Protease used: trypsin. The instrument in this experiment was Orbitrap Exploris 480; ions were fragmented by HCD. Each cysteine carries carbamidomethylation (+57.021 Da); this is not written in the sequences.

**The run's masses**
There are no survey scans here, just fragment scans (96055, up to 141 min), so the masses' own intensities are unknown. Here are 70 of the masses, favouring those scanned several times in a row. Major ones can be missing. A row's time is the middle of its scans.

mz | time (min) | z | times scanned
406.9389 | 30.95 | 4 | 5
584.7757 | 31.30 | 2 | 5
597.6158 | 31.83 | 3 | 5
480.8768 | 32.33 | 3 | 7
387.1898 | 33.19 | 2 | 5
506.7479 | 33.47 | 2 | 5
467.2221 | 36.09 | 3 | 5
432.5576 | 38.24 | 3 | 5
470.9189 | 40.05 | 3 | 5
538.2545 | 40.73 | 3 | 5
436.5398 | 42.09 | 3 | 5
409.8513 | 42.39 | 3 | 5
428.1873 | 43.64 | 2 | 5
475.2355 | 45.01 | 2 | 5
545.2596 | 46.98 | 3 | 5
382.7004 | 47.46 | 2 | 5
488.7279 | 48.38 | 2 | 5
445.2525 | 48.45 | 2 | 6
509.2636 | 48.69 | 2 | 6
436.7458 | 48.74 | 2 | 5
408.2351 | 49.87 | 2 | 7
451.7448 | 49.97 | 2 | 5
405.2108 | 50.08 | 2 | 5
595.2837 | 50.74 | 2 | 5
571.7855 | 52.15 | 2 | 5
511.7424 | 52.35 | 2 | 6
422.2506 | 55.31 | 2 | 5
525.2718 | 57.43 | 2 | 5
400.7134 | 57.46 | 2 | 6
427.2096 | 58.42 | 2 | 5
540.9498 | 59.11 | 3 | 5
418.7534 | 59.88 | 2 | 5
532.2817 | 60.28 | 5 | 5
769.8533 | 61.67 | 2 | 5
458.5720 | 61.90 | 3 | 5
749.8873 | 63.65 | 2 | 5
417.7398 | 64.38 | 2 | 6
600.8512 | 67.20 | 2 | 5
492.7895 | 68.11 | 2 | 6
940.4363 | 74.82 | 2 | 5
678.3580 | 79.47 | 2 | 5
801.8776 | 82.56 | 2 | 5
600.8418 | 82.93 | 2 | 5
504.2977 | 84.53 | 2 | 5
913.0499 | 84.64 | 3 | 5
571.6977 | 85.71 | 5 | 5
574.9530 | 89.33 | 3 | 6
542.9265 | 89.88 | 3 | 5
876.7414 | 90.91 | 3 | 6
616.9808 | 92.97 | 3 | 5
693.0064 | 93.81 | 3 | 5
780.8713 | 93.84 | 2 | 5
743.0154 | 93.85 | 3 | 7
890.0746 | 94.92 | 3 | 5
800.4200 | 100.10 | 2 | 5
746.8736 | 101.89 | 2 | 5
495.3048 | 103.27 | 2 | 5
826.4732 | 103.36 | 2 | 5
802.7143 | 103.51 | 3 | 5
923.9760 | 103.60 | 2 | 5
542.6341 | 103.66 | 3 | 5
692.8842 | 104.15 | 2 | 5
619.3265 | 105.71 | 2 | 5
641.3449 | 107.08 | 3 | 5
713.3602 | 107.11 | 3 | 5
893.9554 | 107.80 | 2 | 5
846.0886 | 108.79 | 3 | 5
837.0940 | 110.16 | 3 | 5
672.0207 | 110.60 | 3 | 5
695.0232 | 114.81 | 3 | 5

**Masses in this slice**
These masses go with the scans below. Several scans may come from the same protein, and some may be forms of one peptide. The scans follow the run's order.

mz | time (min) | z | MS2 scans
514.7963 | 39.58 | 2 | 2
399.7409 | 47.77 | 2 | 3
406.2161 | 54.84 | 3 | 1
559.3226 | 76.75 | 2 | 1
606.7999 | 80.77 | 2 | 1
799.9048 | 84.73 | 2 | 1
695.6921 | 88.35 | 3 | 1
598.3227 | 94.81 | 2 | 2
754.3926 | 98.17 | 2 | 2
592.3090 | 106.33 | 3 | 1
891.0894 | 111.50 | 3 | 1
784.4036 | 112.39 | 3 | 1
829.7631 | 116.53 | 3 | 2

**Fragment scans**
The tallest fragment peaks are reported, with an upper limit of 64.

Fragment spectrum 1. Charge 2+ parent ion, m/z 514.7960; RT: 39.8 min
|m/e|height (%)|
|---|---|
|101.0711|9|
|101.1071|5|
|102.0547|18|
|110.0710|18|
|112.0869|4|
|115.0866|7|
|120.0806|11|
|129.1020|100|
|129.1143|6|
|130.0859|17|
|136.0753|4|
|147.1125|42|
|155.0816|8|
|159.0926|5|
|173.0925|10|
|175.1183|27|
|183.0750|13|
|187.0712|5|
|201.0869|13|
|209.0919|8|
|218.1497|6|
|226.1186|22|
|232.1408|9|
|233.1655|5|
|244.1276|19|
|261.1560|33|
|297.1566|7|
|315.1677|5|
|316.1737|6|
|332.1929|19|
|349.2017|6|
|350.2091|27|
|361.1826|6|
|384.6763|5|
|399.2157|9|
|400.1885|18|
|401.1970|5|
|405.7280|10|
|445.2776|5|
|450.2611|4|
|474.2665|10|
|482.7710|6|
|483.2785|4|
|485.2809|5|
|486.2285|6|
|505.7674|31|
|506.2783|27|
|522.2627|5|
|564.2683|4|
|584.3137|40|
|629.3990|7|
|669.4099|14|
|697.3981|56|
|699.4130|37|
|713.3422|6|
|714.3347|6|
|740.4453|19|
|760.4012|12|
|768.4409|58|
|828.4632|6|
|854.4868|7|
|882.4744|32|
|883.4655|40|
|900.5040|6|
Marked peaks: y1 = 147.1125, y2 = 261.1560, y3 = 332.1929, y4 = 445.2776, y6 = 629.3990, b4 = 400.1885, b6 = 584.3137, b7 = 697.3981, b7^2 = 349.2017, b8 = 768.4409, b9 = 882.4744, y1-H2O = 129.1020, y1-NH3 = 130.0859, y2-NH3 = 244.1276, y3-NH3 = 315.1677, y9-H2O = 854.4868, a1 = 129.1143, a8 = 740.4453, precursor-NH3^2 = 506.2783, imm K = 101.1071, imm R-NH3 = 112.0869
Rank 1: RGADIALANK
ID confidence: very strong, 99%
From: 1-deoxy-D-xylulose 5-phosphate reductoisomerase (dxr, Q1MB26, Rhizobium johnstonii)

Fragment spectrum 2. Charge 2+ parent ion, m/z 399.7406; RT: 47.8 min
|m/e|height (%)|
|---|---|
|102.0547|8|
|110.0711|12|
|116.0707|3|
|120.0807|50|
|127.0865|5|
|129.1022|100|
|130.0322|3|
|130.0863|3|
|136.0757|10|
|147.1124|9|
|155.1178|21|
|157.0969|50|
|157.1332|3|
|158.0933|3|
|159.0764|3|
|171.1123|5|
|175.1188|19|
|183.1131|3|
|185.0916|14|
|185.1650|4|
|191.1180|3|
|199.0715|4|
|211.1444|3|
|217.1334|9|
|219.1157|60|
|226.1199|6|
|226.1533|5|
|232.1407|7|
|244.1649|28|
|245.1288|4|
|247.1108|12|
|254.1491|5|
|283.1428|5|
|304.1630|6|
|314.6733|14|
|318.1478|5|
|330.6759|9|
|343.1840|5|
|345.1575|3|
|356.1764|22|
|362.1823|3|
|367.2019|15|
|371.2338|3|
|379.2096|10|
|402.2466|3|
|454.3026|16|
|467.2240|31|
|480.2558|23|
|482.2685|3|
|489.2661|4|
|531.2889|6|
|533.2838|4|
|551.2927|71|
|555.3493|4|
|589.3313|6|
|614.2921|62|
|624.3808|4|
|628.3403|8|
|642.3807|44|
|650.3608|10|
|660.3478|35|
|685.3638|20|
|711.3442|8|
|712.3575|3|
Marked peaks: y1 = 147.1124, y2 = 244.1649, y4 = 454.3026, y5 = 555.3493, y6 = 642.3807, b2 = 157.0969, y1-NH3 = 130.0863, y2-H2O = 226.1533, b3-H2O = 226.1199, a2 = 129.1022
Rank 1: GVSTPLPK
ID confidence: strong, 95%
From: Substrate-binding component of ABC transporter (pRL100337, Q1M7G9, Rhizobium johnstonii)
Further peaks fit a co-eluting peptide: M[+15.9949]VATFGR/2 at m/z 399.20, with y1 = 175.1188, y2 = 232.1407, b2 = 247.1108, b3 = 318.1478, y3 = 379.2096, y4 = 480.2558, y5 = 551.2927, y6 = 650.3608

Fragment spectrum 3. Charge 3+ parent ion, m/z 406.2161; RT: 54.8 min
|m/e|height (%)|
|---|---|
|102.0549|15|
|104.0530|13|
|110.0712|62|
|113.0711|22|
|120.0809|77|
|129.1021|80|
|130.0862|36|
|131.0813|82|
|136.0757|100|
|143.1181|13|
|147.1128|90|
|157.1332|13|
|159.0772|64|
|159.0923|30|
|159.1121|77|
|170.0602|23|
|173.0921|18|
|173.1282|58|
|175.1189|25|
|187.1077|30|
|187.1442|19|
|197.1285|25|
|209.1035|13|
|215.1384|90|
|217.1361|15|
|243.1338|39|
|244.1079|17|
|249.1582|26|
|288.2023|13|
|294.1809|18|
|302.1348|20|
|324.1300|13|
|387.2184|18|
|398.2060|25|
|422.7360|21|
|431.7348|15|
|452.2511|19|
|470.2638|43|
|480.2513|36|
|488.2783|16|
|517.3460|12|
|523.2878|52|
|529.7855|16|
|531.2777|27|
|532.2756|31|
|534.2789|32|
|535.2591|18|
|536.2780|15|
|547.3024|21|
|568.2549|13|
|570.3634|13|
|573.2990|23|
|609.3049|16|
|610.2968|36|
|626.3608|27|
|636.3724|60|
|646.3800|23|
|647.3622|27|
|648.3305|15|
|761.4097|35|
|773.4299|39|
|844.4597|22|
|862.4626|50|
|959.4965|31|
Marked peaks: y1 = 147.1128, y2 = 294.1809, y4 = 452.2511, y5 = 523.2878, y6 = 636.3724, y7 = 773.4299, y7^2 = 387.2184, y8 = 844.4597, y8^2 = 422.7360, y9 = 959.4965, y9^2 = 480.2513, y10^2 = 529.7855, y11^2 = 573.2990, b2 = 159.0772, y1-H2O = 129.1021, y1-NH3 = 130.0862, a2 = 131.0813, SVD internal = 302.1348, DAH internal = 324.1300, imm H = 110.0712, imm F = 120.0809
Rank 1: ASVDAHLAGTFK
ID confidence: very strong, 99%
From: Substrate-binding component of ABC transporter (pRL100337, Q1M7G9, Rhizobium johnstonii)

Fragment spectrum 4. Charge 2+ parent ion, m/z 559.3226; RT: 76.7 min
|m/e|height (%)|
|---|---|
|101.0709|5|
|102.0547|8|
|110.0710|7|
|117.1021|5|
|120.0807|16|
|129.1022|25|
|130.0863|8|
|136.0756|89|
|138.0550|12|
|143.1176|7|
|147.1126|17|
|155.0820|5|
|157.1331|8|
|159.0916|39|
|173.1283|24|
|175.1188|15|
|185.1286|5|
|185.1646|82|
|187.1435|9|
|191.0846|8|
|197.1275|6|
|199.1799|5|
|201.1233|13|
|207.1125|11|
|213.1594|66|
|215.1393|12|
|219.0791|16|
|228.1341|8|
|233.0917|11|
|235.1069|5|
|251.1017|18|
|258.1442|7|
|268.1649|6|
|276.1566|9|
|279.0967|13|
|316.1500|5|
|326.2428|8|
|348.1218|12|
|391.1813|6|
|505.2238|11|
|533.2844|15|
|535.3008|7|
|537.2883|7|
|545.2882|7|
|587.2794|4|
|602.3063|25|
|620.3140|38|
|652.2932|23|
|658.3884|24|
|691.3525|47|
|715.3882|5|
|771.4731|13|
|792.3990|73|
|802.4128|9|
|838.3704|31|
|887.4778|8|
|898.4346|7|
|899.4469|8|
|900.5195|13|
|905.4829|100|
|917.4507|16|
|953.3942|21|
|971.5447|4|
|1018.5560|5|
Marked peaks: y1 = 175.1188, y5 = 533.2844, y6 = 620.3140, y7 = 691.3525, y8 = 792.3990, y9 = 905.4829, b2 = 213.1594, b3 = 326.2428, y6-H2O = 602.3063, y9-H2O = 887.4778, a2 = 185.1646, GP internal = 155.0820, LT-CO internal = 187.1435, LT-H2O internal = 197.1275, LT internal = 215.1393, imm F = 120.0807
Rank 1: VILTASGGPFR
ID confidence: very strong, 99%
From: 1-deoxy-D-xylulose 5-phosphate reductoisomerase (dxr, Q1MB26, Rhizobium johnstonii)
Further peaks fit a co-eluting peptide: YDWFNDEK/2 at m/z 558.73, with y1 = 147.1126, y2 = 276.1566, b2 = 279.0967, y3 = 391.1813, y4 = 505.2238, y5 = 652.2932, y6 = 838.3704, y7 = 953.3942

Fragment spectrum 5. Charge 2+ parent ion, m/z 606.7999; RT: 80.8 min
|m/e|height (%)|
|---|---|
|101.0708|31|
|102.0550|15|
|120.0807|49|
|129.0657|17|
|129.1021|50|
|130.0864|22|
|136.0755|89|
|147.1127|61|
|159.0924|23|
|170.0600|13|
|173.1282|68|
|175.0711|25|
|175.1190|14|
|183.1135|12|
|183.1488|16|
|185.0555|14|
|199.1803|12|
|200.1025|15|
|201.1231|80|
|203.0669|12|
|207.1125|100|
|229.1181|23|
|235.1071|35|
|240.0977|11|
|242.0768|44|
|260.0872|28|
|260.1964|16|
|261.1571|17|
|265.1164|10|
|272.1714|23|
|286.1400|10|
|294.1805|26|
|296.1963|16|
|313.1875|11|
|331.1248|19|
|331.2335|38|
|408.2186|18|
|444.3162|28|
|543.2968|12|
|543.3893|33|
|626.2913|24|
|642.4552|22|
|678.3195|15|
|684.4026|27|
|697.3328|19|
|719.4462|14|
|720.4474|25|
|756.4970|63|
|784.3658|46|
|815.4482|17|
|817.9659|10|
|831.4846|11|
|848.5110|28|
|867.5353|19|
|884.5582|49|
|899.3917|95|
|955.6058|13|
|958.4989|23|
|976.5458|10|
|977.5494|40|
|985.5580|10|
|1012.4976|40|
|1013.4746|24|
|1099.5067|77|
Marked peaks: y1 = 147.1127, y2 = 261.1571, y5 = 626.2913, y6 = 697.3328, y7 = 784.3658, y8 = 899.3917, y10 = 1099.5067, b2 = 201.1231, y1-H2O = 129.1021, y1-NH3 = 130.0864, b2-H2O = 183.1135, b3-H2O = 296.1963, a2 = 173.1282, imm F = 120.0807
Rank 1: ISIDSASMFNK
ID confidence: very strong, 99%
From: 1-deoxy-D-xylulose 5-phosphate reductoisomerase (dxr, Q1MB26, Rhizobium johnstonii)

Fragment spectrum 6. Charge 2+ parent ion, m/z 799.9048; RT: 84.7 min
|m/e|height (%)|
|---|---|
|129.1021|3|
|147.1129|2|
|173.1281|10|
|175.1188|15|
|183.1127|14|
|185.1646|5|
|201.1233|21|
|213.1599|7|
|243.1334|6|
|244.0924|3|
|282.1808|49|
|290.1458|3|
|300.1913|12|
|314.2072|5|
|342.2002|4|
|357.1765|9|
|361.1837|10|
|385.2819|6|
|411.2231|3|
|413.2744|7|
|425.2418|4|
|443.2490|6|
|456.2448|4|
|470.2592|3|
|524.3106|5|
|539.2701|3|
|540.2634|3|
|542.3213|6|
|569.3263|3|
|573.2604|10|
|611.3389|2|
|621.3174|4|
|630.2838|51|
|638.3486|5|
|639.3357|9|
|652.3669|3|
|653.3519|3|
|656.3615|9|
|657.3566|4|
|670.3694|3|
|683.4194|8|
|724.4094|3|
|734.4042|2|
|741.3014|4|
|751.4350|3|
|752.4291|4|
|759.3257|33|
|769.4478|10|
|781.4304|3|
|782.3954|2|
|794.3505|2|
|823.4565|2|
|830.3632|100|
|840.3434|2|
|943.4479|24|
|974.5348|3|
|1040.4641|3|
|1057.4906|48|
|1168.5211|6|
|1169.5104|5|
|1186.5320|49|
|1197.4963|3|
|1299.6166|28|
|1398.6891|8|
Marked peaks: y1 = 175.1188, y2 = 290.1458, y3 = 361.1837, y5 = 573.2604, y6 = 630.2838, y7 = 759.3257, y8 = 830.3632, y9 = 943.4479, y10 = 1057.4906, y11 = 1186.5320, y12 = 1299.6166, y13 = 1398.6891, b2 = 201.1233, b3 = 300.1913, b4 = 413.2744, b5 = 542.3213, b6 = 656.3615, b7 = 769.4478, y10-NH3 = 1040.4641, y11-H2O = 1168.5211, y11-NH3 = 1169.5104, b2-H2O = 183.1127, b3-H2O = 282.1808, b5-H2O = 524.3106, b6-H2O = 638.3486, b6-NH3 = 639.3357, b7-H2O = 751.4350, b8-NH3 = 823.4565, a2 = 173.1281, a4 = 385.2819, VL-CO internal = 185.1646, VL internal = 213.1599, LE internal = 243.1334, EN internal = 244.0924, TVL internal = 314.2072, VLE internal = 342.2002, LEN internal = 357.1765, TVLE internal = 443.2490, VLEN internal = 456.2448, LENI internal = 470.2592
Rank 1: VTVLENIAEGPDADR
ID confidence: very strong, 99%
From: Substrate-binding component of ABC transporter (pRL100337, Q1M7G9, Rhizobium johnstonii)

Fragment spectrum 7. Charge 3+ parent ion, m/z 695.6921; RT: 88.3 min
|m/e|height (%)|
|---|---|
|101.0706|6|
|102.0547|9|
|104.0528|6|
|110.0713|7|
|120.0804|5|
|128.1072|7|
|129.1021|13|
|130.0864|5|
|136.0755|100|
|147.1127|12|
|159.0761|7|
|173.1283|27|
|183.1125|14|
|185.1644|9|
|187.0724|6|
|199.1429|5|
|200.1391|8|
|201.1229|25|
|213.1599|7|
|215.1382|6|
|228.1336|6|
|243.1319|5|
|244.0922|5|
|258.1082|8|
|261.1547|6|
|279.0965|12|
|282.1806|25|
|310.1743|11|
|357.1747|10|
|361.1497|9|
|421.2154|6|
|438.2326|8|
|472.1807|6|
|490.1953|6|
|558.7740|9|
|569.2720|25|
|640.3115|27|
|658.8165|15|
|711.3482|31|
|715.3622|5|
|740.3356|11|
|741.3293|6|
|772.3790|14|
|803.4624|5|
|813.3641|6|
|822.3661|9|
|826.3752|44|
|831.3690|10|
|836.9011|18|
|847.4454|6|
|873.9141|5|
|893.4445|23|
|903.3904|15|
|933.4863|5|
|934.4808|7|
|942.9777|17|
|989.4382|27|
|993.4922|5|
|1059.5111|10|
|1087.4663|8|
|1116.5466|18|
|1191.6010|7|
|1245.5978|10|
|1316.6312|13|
Against scan 6, this peptide measures about 486.26 Da heavier. The peaks in common include that scan's b2. Shifted by that mass: that scan's y3 to 847.4454 (y7 here), y6 to 1116.5466 (y10 here), y7 to 1245.5978 (y11 here), y8 to 1316.6312 (y12 here).
Marked peaks: y1 = 147.1127, y2 = 261.1547, y7 = 847.4454, y10 = 1116.5466, y10^2 = 558.7740, y11 = 1245.5978, y12 = 1316.6312, y12^2 = 658.8165, y13^2 = 715.3622, y14^2 = 772.3790, y15^2 = 836.9011, y16^2 = 893.4445, y17^2 = 942.9777, y18^2 = 993.4922, b2 = 201.1229, y1-H2O = 129.1021, y1-NH3 = 130.0864, b2-H2O = 183.1125, b3-H2O = 282.1806, a2 = 173.1283, AEG internal = 258.1082, LEN internal = 357.1747, imm E = 102.0547, imm M = 104.0528
Rank 1: VTVLENIAEGPDADRIMNK
ID confidence: very strong, 99%
From: Substrate-binding component of ABC transporter (pRL100337, Q1M7G9, Rhizobium johnstonii)
Further peaks fit a co-eluting peptide: EGGYTIHYPSKEETSIYDAAMQYK/4 at m/z 696.07, with b2 = 187.0724, b3 = 244.0922, y2 = 310.1743, y3 = 438.2326, y4 = 569.2720, y5 = 640.3115, y6 = 711.3482, y7 = 826.3752, y8 = 989.4382

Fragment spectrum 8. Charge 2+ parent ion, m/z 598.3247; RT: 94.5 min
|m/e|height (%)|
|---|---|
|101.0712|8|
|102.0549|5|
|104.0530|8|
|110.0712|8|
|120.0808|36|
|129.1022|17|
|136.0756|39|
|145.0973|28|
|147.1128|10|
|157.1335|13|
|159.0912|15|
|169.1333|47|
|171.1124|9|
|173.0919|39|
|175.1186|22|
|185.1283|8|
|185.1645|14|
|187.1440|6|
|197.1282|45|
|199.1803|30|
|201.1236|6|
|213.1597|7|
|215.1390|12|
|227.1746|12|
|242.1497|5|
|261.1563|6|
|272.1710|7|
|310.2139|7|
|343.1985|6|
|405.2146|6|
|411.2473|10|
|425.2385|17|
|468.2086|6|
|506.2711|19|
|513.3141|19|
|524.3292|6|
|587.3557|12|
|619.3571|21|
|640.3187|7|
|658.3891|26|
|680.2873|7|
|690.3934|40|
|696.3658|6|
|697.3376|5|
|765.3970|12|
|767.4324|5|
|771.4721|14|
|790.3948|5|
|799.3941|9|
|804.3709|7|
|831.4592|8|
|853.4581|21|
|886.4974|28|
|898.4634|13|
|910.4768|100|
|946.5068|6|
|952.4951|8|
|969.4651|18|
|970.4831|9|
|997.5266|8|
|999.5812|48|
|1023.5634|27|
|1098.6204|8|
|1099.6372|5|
Marked peaks: y1 = 175.1186, y2 = 272.1710, y4 = 506.2711, y5 = 619.3571, y7 = 853.4581, y8 = 910.4768, y9 = 1023.5634, b2 = 173.0919, b4 = 343.1985, a2 = 145.0973, AIG internal = 242.1497, AIGY internal = 405.2146, imm F = 120.0808, imm Y = 136.0756
Rank 1: TAIGYALSFPR
ID confidence: very strong, 99%
From: 1-deoxy-D-xylulose 5-phosphate reductoisomerase (dxr, Q1MB26, Rhizobium johnstonii)
Further peaks fit a co-eluting peptide: PVIDLATTPLR/2 at m/z 598.36, with b2 = 197.1282, b3 = 310.2139, b4 = 425.2385, y5 = 587.3557, y6 = 658.3891, y7 = 771.4721, y8 = 886.4974, y9 = 999.5812

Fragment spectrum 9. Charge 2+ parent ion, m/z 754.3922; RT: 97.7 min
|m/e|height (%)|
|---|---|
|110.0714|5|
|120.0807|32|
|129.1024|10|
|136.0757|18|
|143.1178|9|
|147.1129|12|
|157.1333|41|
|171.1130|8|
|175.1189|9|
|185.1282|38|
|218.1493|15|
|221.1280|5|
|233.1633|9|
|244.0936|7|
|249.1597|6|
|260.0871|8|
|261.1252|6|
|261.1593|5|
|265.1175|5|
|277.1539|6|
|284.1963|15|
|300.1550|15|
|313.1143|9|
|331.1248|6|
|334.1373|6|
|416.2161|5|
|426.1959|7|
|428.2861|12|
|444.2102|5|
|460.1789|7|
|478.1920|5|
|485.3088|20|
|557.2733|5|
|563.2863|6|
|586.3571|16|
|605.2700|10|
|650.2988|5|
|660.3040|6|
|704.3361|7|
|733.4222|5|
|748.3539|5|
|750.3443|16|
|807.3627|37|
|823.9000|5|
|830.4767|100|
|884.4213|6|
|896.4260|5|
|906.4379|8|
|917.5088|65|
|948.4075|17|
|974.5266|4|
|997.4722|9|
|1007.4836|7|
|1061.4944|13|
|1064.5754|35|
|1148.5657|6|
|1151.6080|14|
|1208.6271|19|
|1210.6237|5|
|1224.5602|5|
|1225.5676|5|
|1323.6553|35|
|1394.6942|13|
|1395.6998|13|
Marked peaks: y1 = 147.1129, y2 = 218.1493, y4 = 428.2861, y5 = 485.3088, y6 = 586.3571, y7 = 733.4222, y8 = 830.4767, y9 = 917.5088, y10 = 1064.5754, y11 = 1151.6080, y12 = 1208.6271, y13 = 1323.6553, y14 = 1394.6942, b2 = 185.1282, b3 = 300.1550, b5 = 444.2102, y1-H2O = 129.1024, b5-H2O = 426.1959, b7-H2O = 660.3040, a2 = 157.1333, a5 = 416.2161, ADG internal = 244.0936, DGS internal = 260.0871, ADGS internal = 331.1248, imm F = 120.0807, y14 M+1 = 1395.6998
Rank 1: IADGSFSPFTGPIAK
ID confidence: very strong, 99%
From: Substrate-binding component of ABC transporter (pRL100337, Q1M7G9, Rhizobium johnstonii)

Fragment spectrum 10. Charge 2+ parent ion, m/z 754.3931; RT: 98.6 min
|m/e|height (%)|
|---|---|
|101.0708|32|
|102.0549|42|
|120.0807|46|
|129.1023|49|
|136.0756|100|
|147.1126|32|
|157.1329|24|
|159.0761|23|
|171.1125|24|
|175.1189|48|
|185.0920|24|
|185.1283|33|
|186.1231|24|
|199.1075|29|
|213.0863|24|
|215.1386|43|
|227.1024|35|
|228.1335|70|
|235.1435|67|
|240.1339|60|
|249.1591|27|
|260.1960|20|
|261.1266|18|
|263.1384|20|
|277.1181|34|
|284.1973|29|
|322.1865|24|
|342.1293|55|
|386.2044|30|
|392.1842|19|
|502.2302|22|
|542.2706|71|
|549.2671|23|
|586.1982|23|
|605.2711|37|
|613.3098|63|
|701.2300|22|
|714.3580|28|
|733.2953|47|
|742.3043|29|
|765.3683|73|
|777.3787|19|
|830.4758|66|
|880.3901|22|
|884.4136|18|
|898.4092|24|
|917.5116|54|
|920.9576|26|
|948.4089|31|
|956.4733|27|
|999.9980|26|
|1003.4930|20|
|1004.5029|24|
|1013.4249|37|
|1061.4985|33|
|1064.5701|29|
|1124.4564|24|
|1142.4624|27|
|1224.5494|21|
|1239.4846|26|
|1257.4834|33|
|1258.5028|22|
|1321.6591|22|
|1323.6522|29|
The same precursor as scan 9. Shared peaks include scan 9's b2, y1, y8, y9, y10 and y13.
Marked peaks: y1 = 147.1126, y8 = 830.4758, y9 = 917.5116, y10 = 1064.5701, y13 = 1323.6522, b2 = 185.1283, y1-H2O = 129.1023, a2 = 157.1329, imm F = 120.0807
Rank 1: IADGSFSPFTGPIAK
ID confidence: strong, 90%
From: Substrate-binding component of ABC transporter (pRL100337, Q1M7G9, Rhizobium johnstonii)
Further peaks fit a co-eluting peptide: GILYLDEVGEM[+15.9949]PR/2 at m/z 754.38, with b2 = 171.1125, y1 = 175.1189, b3 = 284.1973, y5 = 605.2711, y8 = 948.4089, y9 = 1061.4985, y10 = 1224.5494

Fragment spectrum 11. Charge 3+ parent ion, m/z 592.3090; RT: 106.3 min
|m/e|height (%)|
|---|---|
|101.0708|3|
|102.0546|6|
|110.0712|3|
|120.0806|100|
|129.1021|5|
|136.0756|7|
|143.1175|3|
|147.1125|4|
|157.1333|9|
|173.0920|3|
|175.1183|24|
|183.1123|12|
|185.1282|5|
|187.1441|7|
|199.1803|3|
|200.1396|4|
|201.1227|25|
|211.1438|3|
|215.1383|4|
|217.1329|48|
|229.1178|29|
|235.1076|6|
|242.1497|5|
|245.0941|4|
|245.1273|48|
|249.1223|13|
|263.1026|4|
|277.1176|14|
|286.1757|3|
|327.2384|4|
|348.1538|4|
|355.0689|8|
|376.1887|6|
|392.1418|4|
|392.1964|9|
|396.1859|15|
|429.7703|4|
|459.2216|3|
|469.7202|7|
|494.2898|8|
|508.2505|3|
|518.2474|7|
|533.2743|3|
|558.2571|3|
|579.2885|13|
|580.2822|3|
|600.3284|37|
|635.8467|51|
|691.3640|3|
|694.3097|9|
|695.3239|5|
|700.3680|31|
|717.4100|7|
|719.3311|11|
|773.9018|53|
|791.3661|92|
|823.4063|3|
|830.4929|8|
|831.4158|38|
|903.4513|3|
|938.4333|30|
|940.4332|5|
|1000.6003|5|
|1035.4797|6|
Marked peaks: y1 = 175.1183, y7^2 = 429.7703, y8^2 = 494.2898, y10^2 = 600.3284, y11^2 = 635.8467, y12^2 = 700.3680, y13^2 = 773.9018, y14^2 = 831.4158, b2 = 229.1178, b3 = 376.1887, y12-H2O^2 = 691.3640, b5-H2O = 558.2571, a2 = 201.1227, AL-CO internal = 157.1333, AL internal = 185.1282, DF-CO internal = 235.1076, FE-CO internal = 249.1223, DF internal = 263.1026, FE internal = 277.1176, FEA internal = 348.1538, DFE internal = 392.1418, imm E = 102.0546, imm F = 120.0806
Rank 1: LDFEAPDEVRFPALR
ID confidence: very strong, 99%
From: 1-deoxy-D-xylulose 5-phosphate reductoisomerase (dxr, Q1MB26, Rhizobium johnstonii)
Further peaks fit a co-eluting peptide: FPFPDAFADR/2 at m/z 591.78, with b2 = 245.1273, b3 = 392.1964, y4 = 508.2505, y5 = 579.2885, y6 = 694.3097, y7 = 791.3661, y8 = 938.4333, y9 = 1035.4797

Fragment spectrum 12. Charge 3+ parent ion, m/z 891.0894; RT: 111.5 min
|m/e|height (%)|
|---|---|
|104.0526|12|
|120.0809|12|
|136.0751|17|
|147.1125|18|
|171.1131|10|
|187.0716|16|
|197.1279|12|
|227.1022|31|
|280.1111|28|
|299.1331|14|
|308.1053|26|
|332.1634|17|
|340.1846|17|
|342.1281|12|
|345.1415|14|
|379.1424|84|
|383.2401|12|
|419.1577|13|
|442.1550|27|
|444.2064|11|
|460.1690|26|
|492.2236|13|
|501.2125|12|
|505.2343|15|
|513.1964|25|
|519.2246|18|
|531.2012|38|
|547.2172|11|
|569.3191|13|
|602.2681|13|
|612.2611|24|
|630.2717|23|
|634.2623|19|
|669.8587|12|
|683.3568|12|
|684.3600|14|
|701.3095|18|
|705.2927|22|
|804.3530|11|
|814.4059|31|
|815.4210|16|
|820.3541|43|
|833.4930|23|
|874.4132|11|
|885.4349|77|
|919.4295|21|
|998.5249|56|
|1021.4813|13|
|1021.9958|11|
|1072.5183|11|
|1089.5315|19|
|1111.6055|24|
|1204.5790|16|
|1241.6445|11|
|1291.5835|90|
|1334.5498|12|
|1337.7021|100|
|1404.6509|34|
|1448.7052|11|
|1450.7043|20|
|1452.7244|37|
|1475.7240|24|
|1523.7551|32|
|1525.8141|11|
Marked peaks: y1 = 147.1125, y3 = 383.2401, y4 = 569.3191, y5 = 683.3568, y6 = 814.4059, y7 = 885.4349, y8 = 998.5249, y9 = 1111.6055, y11 = 1337.7021, y12 = 1452.7244, y13 = 1523.7551, y19^2 = 1021.4813, b2 = 187.0716, b5 = 460.1690, b6 = 531.2012, b7 = 630.2717, b8 = 701.3095, b15 = 1334.5498, y25-H2O^2 = 1291.5835, b5-H2O = 442.1550, b6-H2O = 513.1964, b7-H2O = 612.2611, AV internal = 171.1131, PE internal = 227.1022, PEI internal = 340.1846, DPE internal = 342.1281, GSEA internal = 345.1415, TMAD internal = 419.1577, imm M = 104.0526
Rank 1: ADGSEAVASGATMADPEIIAMNWHVK
ID confidence: very strong, 99%
From: Substrate-binding component of ABC transporter (pRL100337, Q1M7G9, Rhizobium johnstonii)
Further peaks fit a co-eluting peptide: CFAISDGLVWEDSAGR/2 at m/z 891.91, with b2 = 308.1053, b3 = 379.1424, b4 = 492.2236, y5 = 505.2343, y7 = 820.3541, y8 = 919.4295, y10 = 1089.5315

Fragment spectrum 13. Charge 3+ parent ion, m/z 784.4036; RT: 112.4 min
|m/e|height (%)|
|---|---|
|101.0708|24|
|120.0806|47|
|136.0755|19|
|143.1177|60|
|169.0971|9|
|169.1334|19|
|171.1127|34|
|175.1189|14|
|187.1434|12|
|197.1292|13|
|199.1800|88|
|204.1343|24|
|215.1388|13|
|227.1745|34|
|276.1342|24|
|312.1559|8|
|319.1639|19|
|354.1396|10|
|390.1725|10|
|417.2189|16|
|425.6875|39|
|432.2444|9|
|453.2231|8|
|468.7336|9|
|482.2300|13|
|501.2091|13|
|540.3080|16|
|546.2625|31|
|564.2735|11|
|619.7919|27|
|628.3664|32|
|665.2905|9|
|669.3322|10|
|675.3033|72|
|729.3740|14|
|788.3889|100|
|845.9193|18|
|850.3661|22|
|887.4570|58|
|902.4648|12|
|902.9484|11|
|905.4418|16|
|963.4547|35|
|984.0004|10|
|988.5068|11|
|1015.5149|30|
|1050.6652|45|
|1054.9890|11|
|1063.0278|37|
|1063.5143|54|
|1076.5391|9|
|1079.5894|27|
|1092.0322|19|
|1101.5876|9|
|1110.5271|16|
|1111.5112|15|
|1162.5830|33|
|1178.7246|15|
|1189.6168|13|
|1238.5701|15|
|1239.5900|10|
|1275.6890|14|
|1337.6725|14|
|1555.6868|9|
Marked peaks: y1 = 175.1189, y3 = 417.2189, y4 = 546.2625, y5 = 675.3033, y6 = 788.3889, y7 = 887.4570, y8 = 1015.5149, y9 = 1162.5830, y18^2 = 1063.0278, b2 = 227.1745, b10 = 1076.5391, b11 = 1189.6168, a2 = 199.1800, PVD internal = 312.1559, SEH internal = 354.1396, PVDSEH internal = 665.2905, imm Q = 101.0708, imm F = 120.0806
Rank 1: LLPVDSEHNAIFQVLEENQR
ID confidence: very strong, 99%
From: 1-deoxy-D-xylulose 5-phosphate reductoisomerase (dxr, Q1MB26, Rhizobium johnstonii)

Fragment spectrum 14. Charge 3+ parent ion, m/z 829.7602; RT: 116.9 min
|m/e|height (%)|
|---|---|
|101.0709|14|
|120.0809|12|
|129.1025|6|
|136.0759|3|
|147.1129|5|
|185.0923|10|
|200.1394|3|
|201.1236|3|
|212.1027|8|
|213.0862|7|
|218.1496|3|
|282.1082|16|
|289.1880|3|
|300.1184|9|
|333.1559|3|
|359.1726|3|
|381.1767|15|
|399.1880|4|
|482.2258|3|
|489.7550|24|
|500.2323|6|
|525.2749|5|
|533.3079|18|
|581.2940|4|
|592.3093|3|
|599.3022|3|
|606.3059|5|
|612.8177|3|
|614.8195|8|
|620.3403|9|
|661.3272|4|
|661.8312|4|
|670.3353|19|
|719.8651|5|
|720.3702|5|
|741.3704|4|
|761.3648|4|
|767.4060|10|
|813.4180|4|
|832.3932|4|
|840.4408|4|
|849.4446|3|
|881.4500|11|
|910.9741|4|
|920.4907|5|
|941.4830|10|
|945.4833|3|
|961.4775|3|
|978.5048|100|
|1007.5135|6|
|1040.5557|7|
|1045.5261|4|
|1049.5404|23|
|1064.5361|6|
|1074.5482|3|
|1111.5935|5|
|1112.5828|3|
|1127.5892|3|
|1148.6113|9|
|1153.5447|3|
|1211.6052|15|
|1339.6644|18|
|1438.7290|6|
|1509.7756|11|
Marked peaks: y1 = 147.1129, y2 = 218.1496, y3 = 289.1880, y5 = 533.3079, y6 = 620.3403, y7 = 767.4060, y8 = 881.4500, y9 = 978.5048, y9^2 = 489.7550, y10 = 1049.5404, y10^2 = 525.2749, y11 = 1148.6113, b2 = 213.0862, b3 = 300.1184, b4 = 399.1880, b5 = 500.2323, b6 = 599.3022, b8 = 849.4446, b9 = 920.4907, b10 = 1007.5135, b11 = 1064.5361, b12 = 1211.6052, b12^2 = 606.3059, b13 = 1339.6644, b13^2 = 670.3353, b14 = 1438.7290, b14^2 = 719.8651, b15 = 1509.7756, y1-H2O = 129.1025, y2-H2O = 200.1394, y2-NH3 = 201.1236, y9-NH3 = 961.4775, b3-H2O = 282.1082, b4-H2O = 381.1767, b5-H2O = 482.2258, b6-H2O = 581.2940, b13-H2O^2 = 661.3272, a2 = 185.0923, PN internal = 212.1027, GFQ internal = 333.1559, PNF internal = 359.1726, imm Q = 101.0709, imm F = 120.0809, b13-H2O^2 M+1 = 661.8312, b14^2 M+1 = 720.3702
Rank 1: DPSVTVLHASGFQVAPNFSPFAAK
ID confidence: very strong, 99%
From: Substrate-binding component of ABC transporter (pRL100337, Q1M7G9, Rhizobium johnstonii)

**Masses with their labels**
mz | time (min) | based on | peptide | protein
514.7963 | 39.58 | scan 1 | RGADIALANK | dxr
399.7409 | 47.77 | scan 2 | GVSTPLPK | Substrate-binding component of ABC transporter (Q1M7G9)
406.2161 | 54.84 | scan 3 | ASVDAHLAGTFK | Substrate-binding component of ABC transporter (Q1M7G9)
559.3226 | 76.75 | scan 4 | VILTASGGPFR | dxr
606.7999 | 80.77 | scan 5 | ISIDSASMFNK | dxr
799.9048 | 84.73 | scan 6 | VTVLENIAEGPDADR | Substrate-binding component of ABC transporter (Q1M7G9)
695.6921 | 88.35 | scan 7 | VTVLENIAEGPDADRIMNK | Substrate-binding component of ABC transporter (Q1M7G9)
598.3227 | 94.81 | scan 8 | TAIGYALSFPR | dxr
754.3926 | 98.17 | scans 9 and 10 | IADGSFSPFTGPIAK | Substrate-binding component of ABC transporter (Q1M7G9)
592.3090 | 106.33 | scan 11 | LDFEAPDEVRFPALR | dxr
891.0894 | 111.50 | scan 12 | ADGSEAVASGATMADPEIIAMNWHVK | Substrate-binding component of ABC transporter (Q1M7G9)
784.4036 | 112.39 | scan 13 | LLPVDSEHNAIFQVLEENQR | dxr
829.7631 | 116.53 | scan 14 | DPSVTVLHASGFQVAPNFSPFAAK | Substrate-binding component of ABC transporter (Q1M7G9)

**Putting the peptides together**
- Scans 1, 4, 5, 8, 11 and 13: 6 peptides of 1-deoxy-D-xylulose 5-phosphate reductoisomerase (dxr, Q1MB26, Rhizobium johnstonii). These scans cover residues 122-131, 152-171, 177-187, 214-224, 274-284 and 301-315 of its 396 residues.
- Scans 2, 3, 6, 7, 9, 10, 12 and 14: 7 peptides of Substrate-binding component of ABC transporter (pRL100337, Q1M7G9, Rhizobium johnstonii). These scans cover residues 70-88, 115-138, 269-280 and 317-365 of its 365 residues.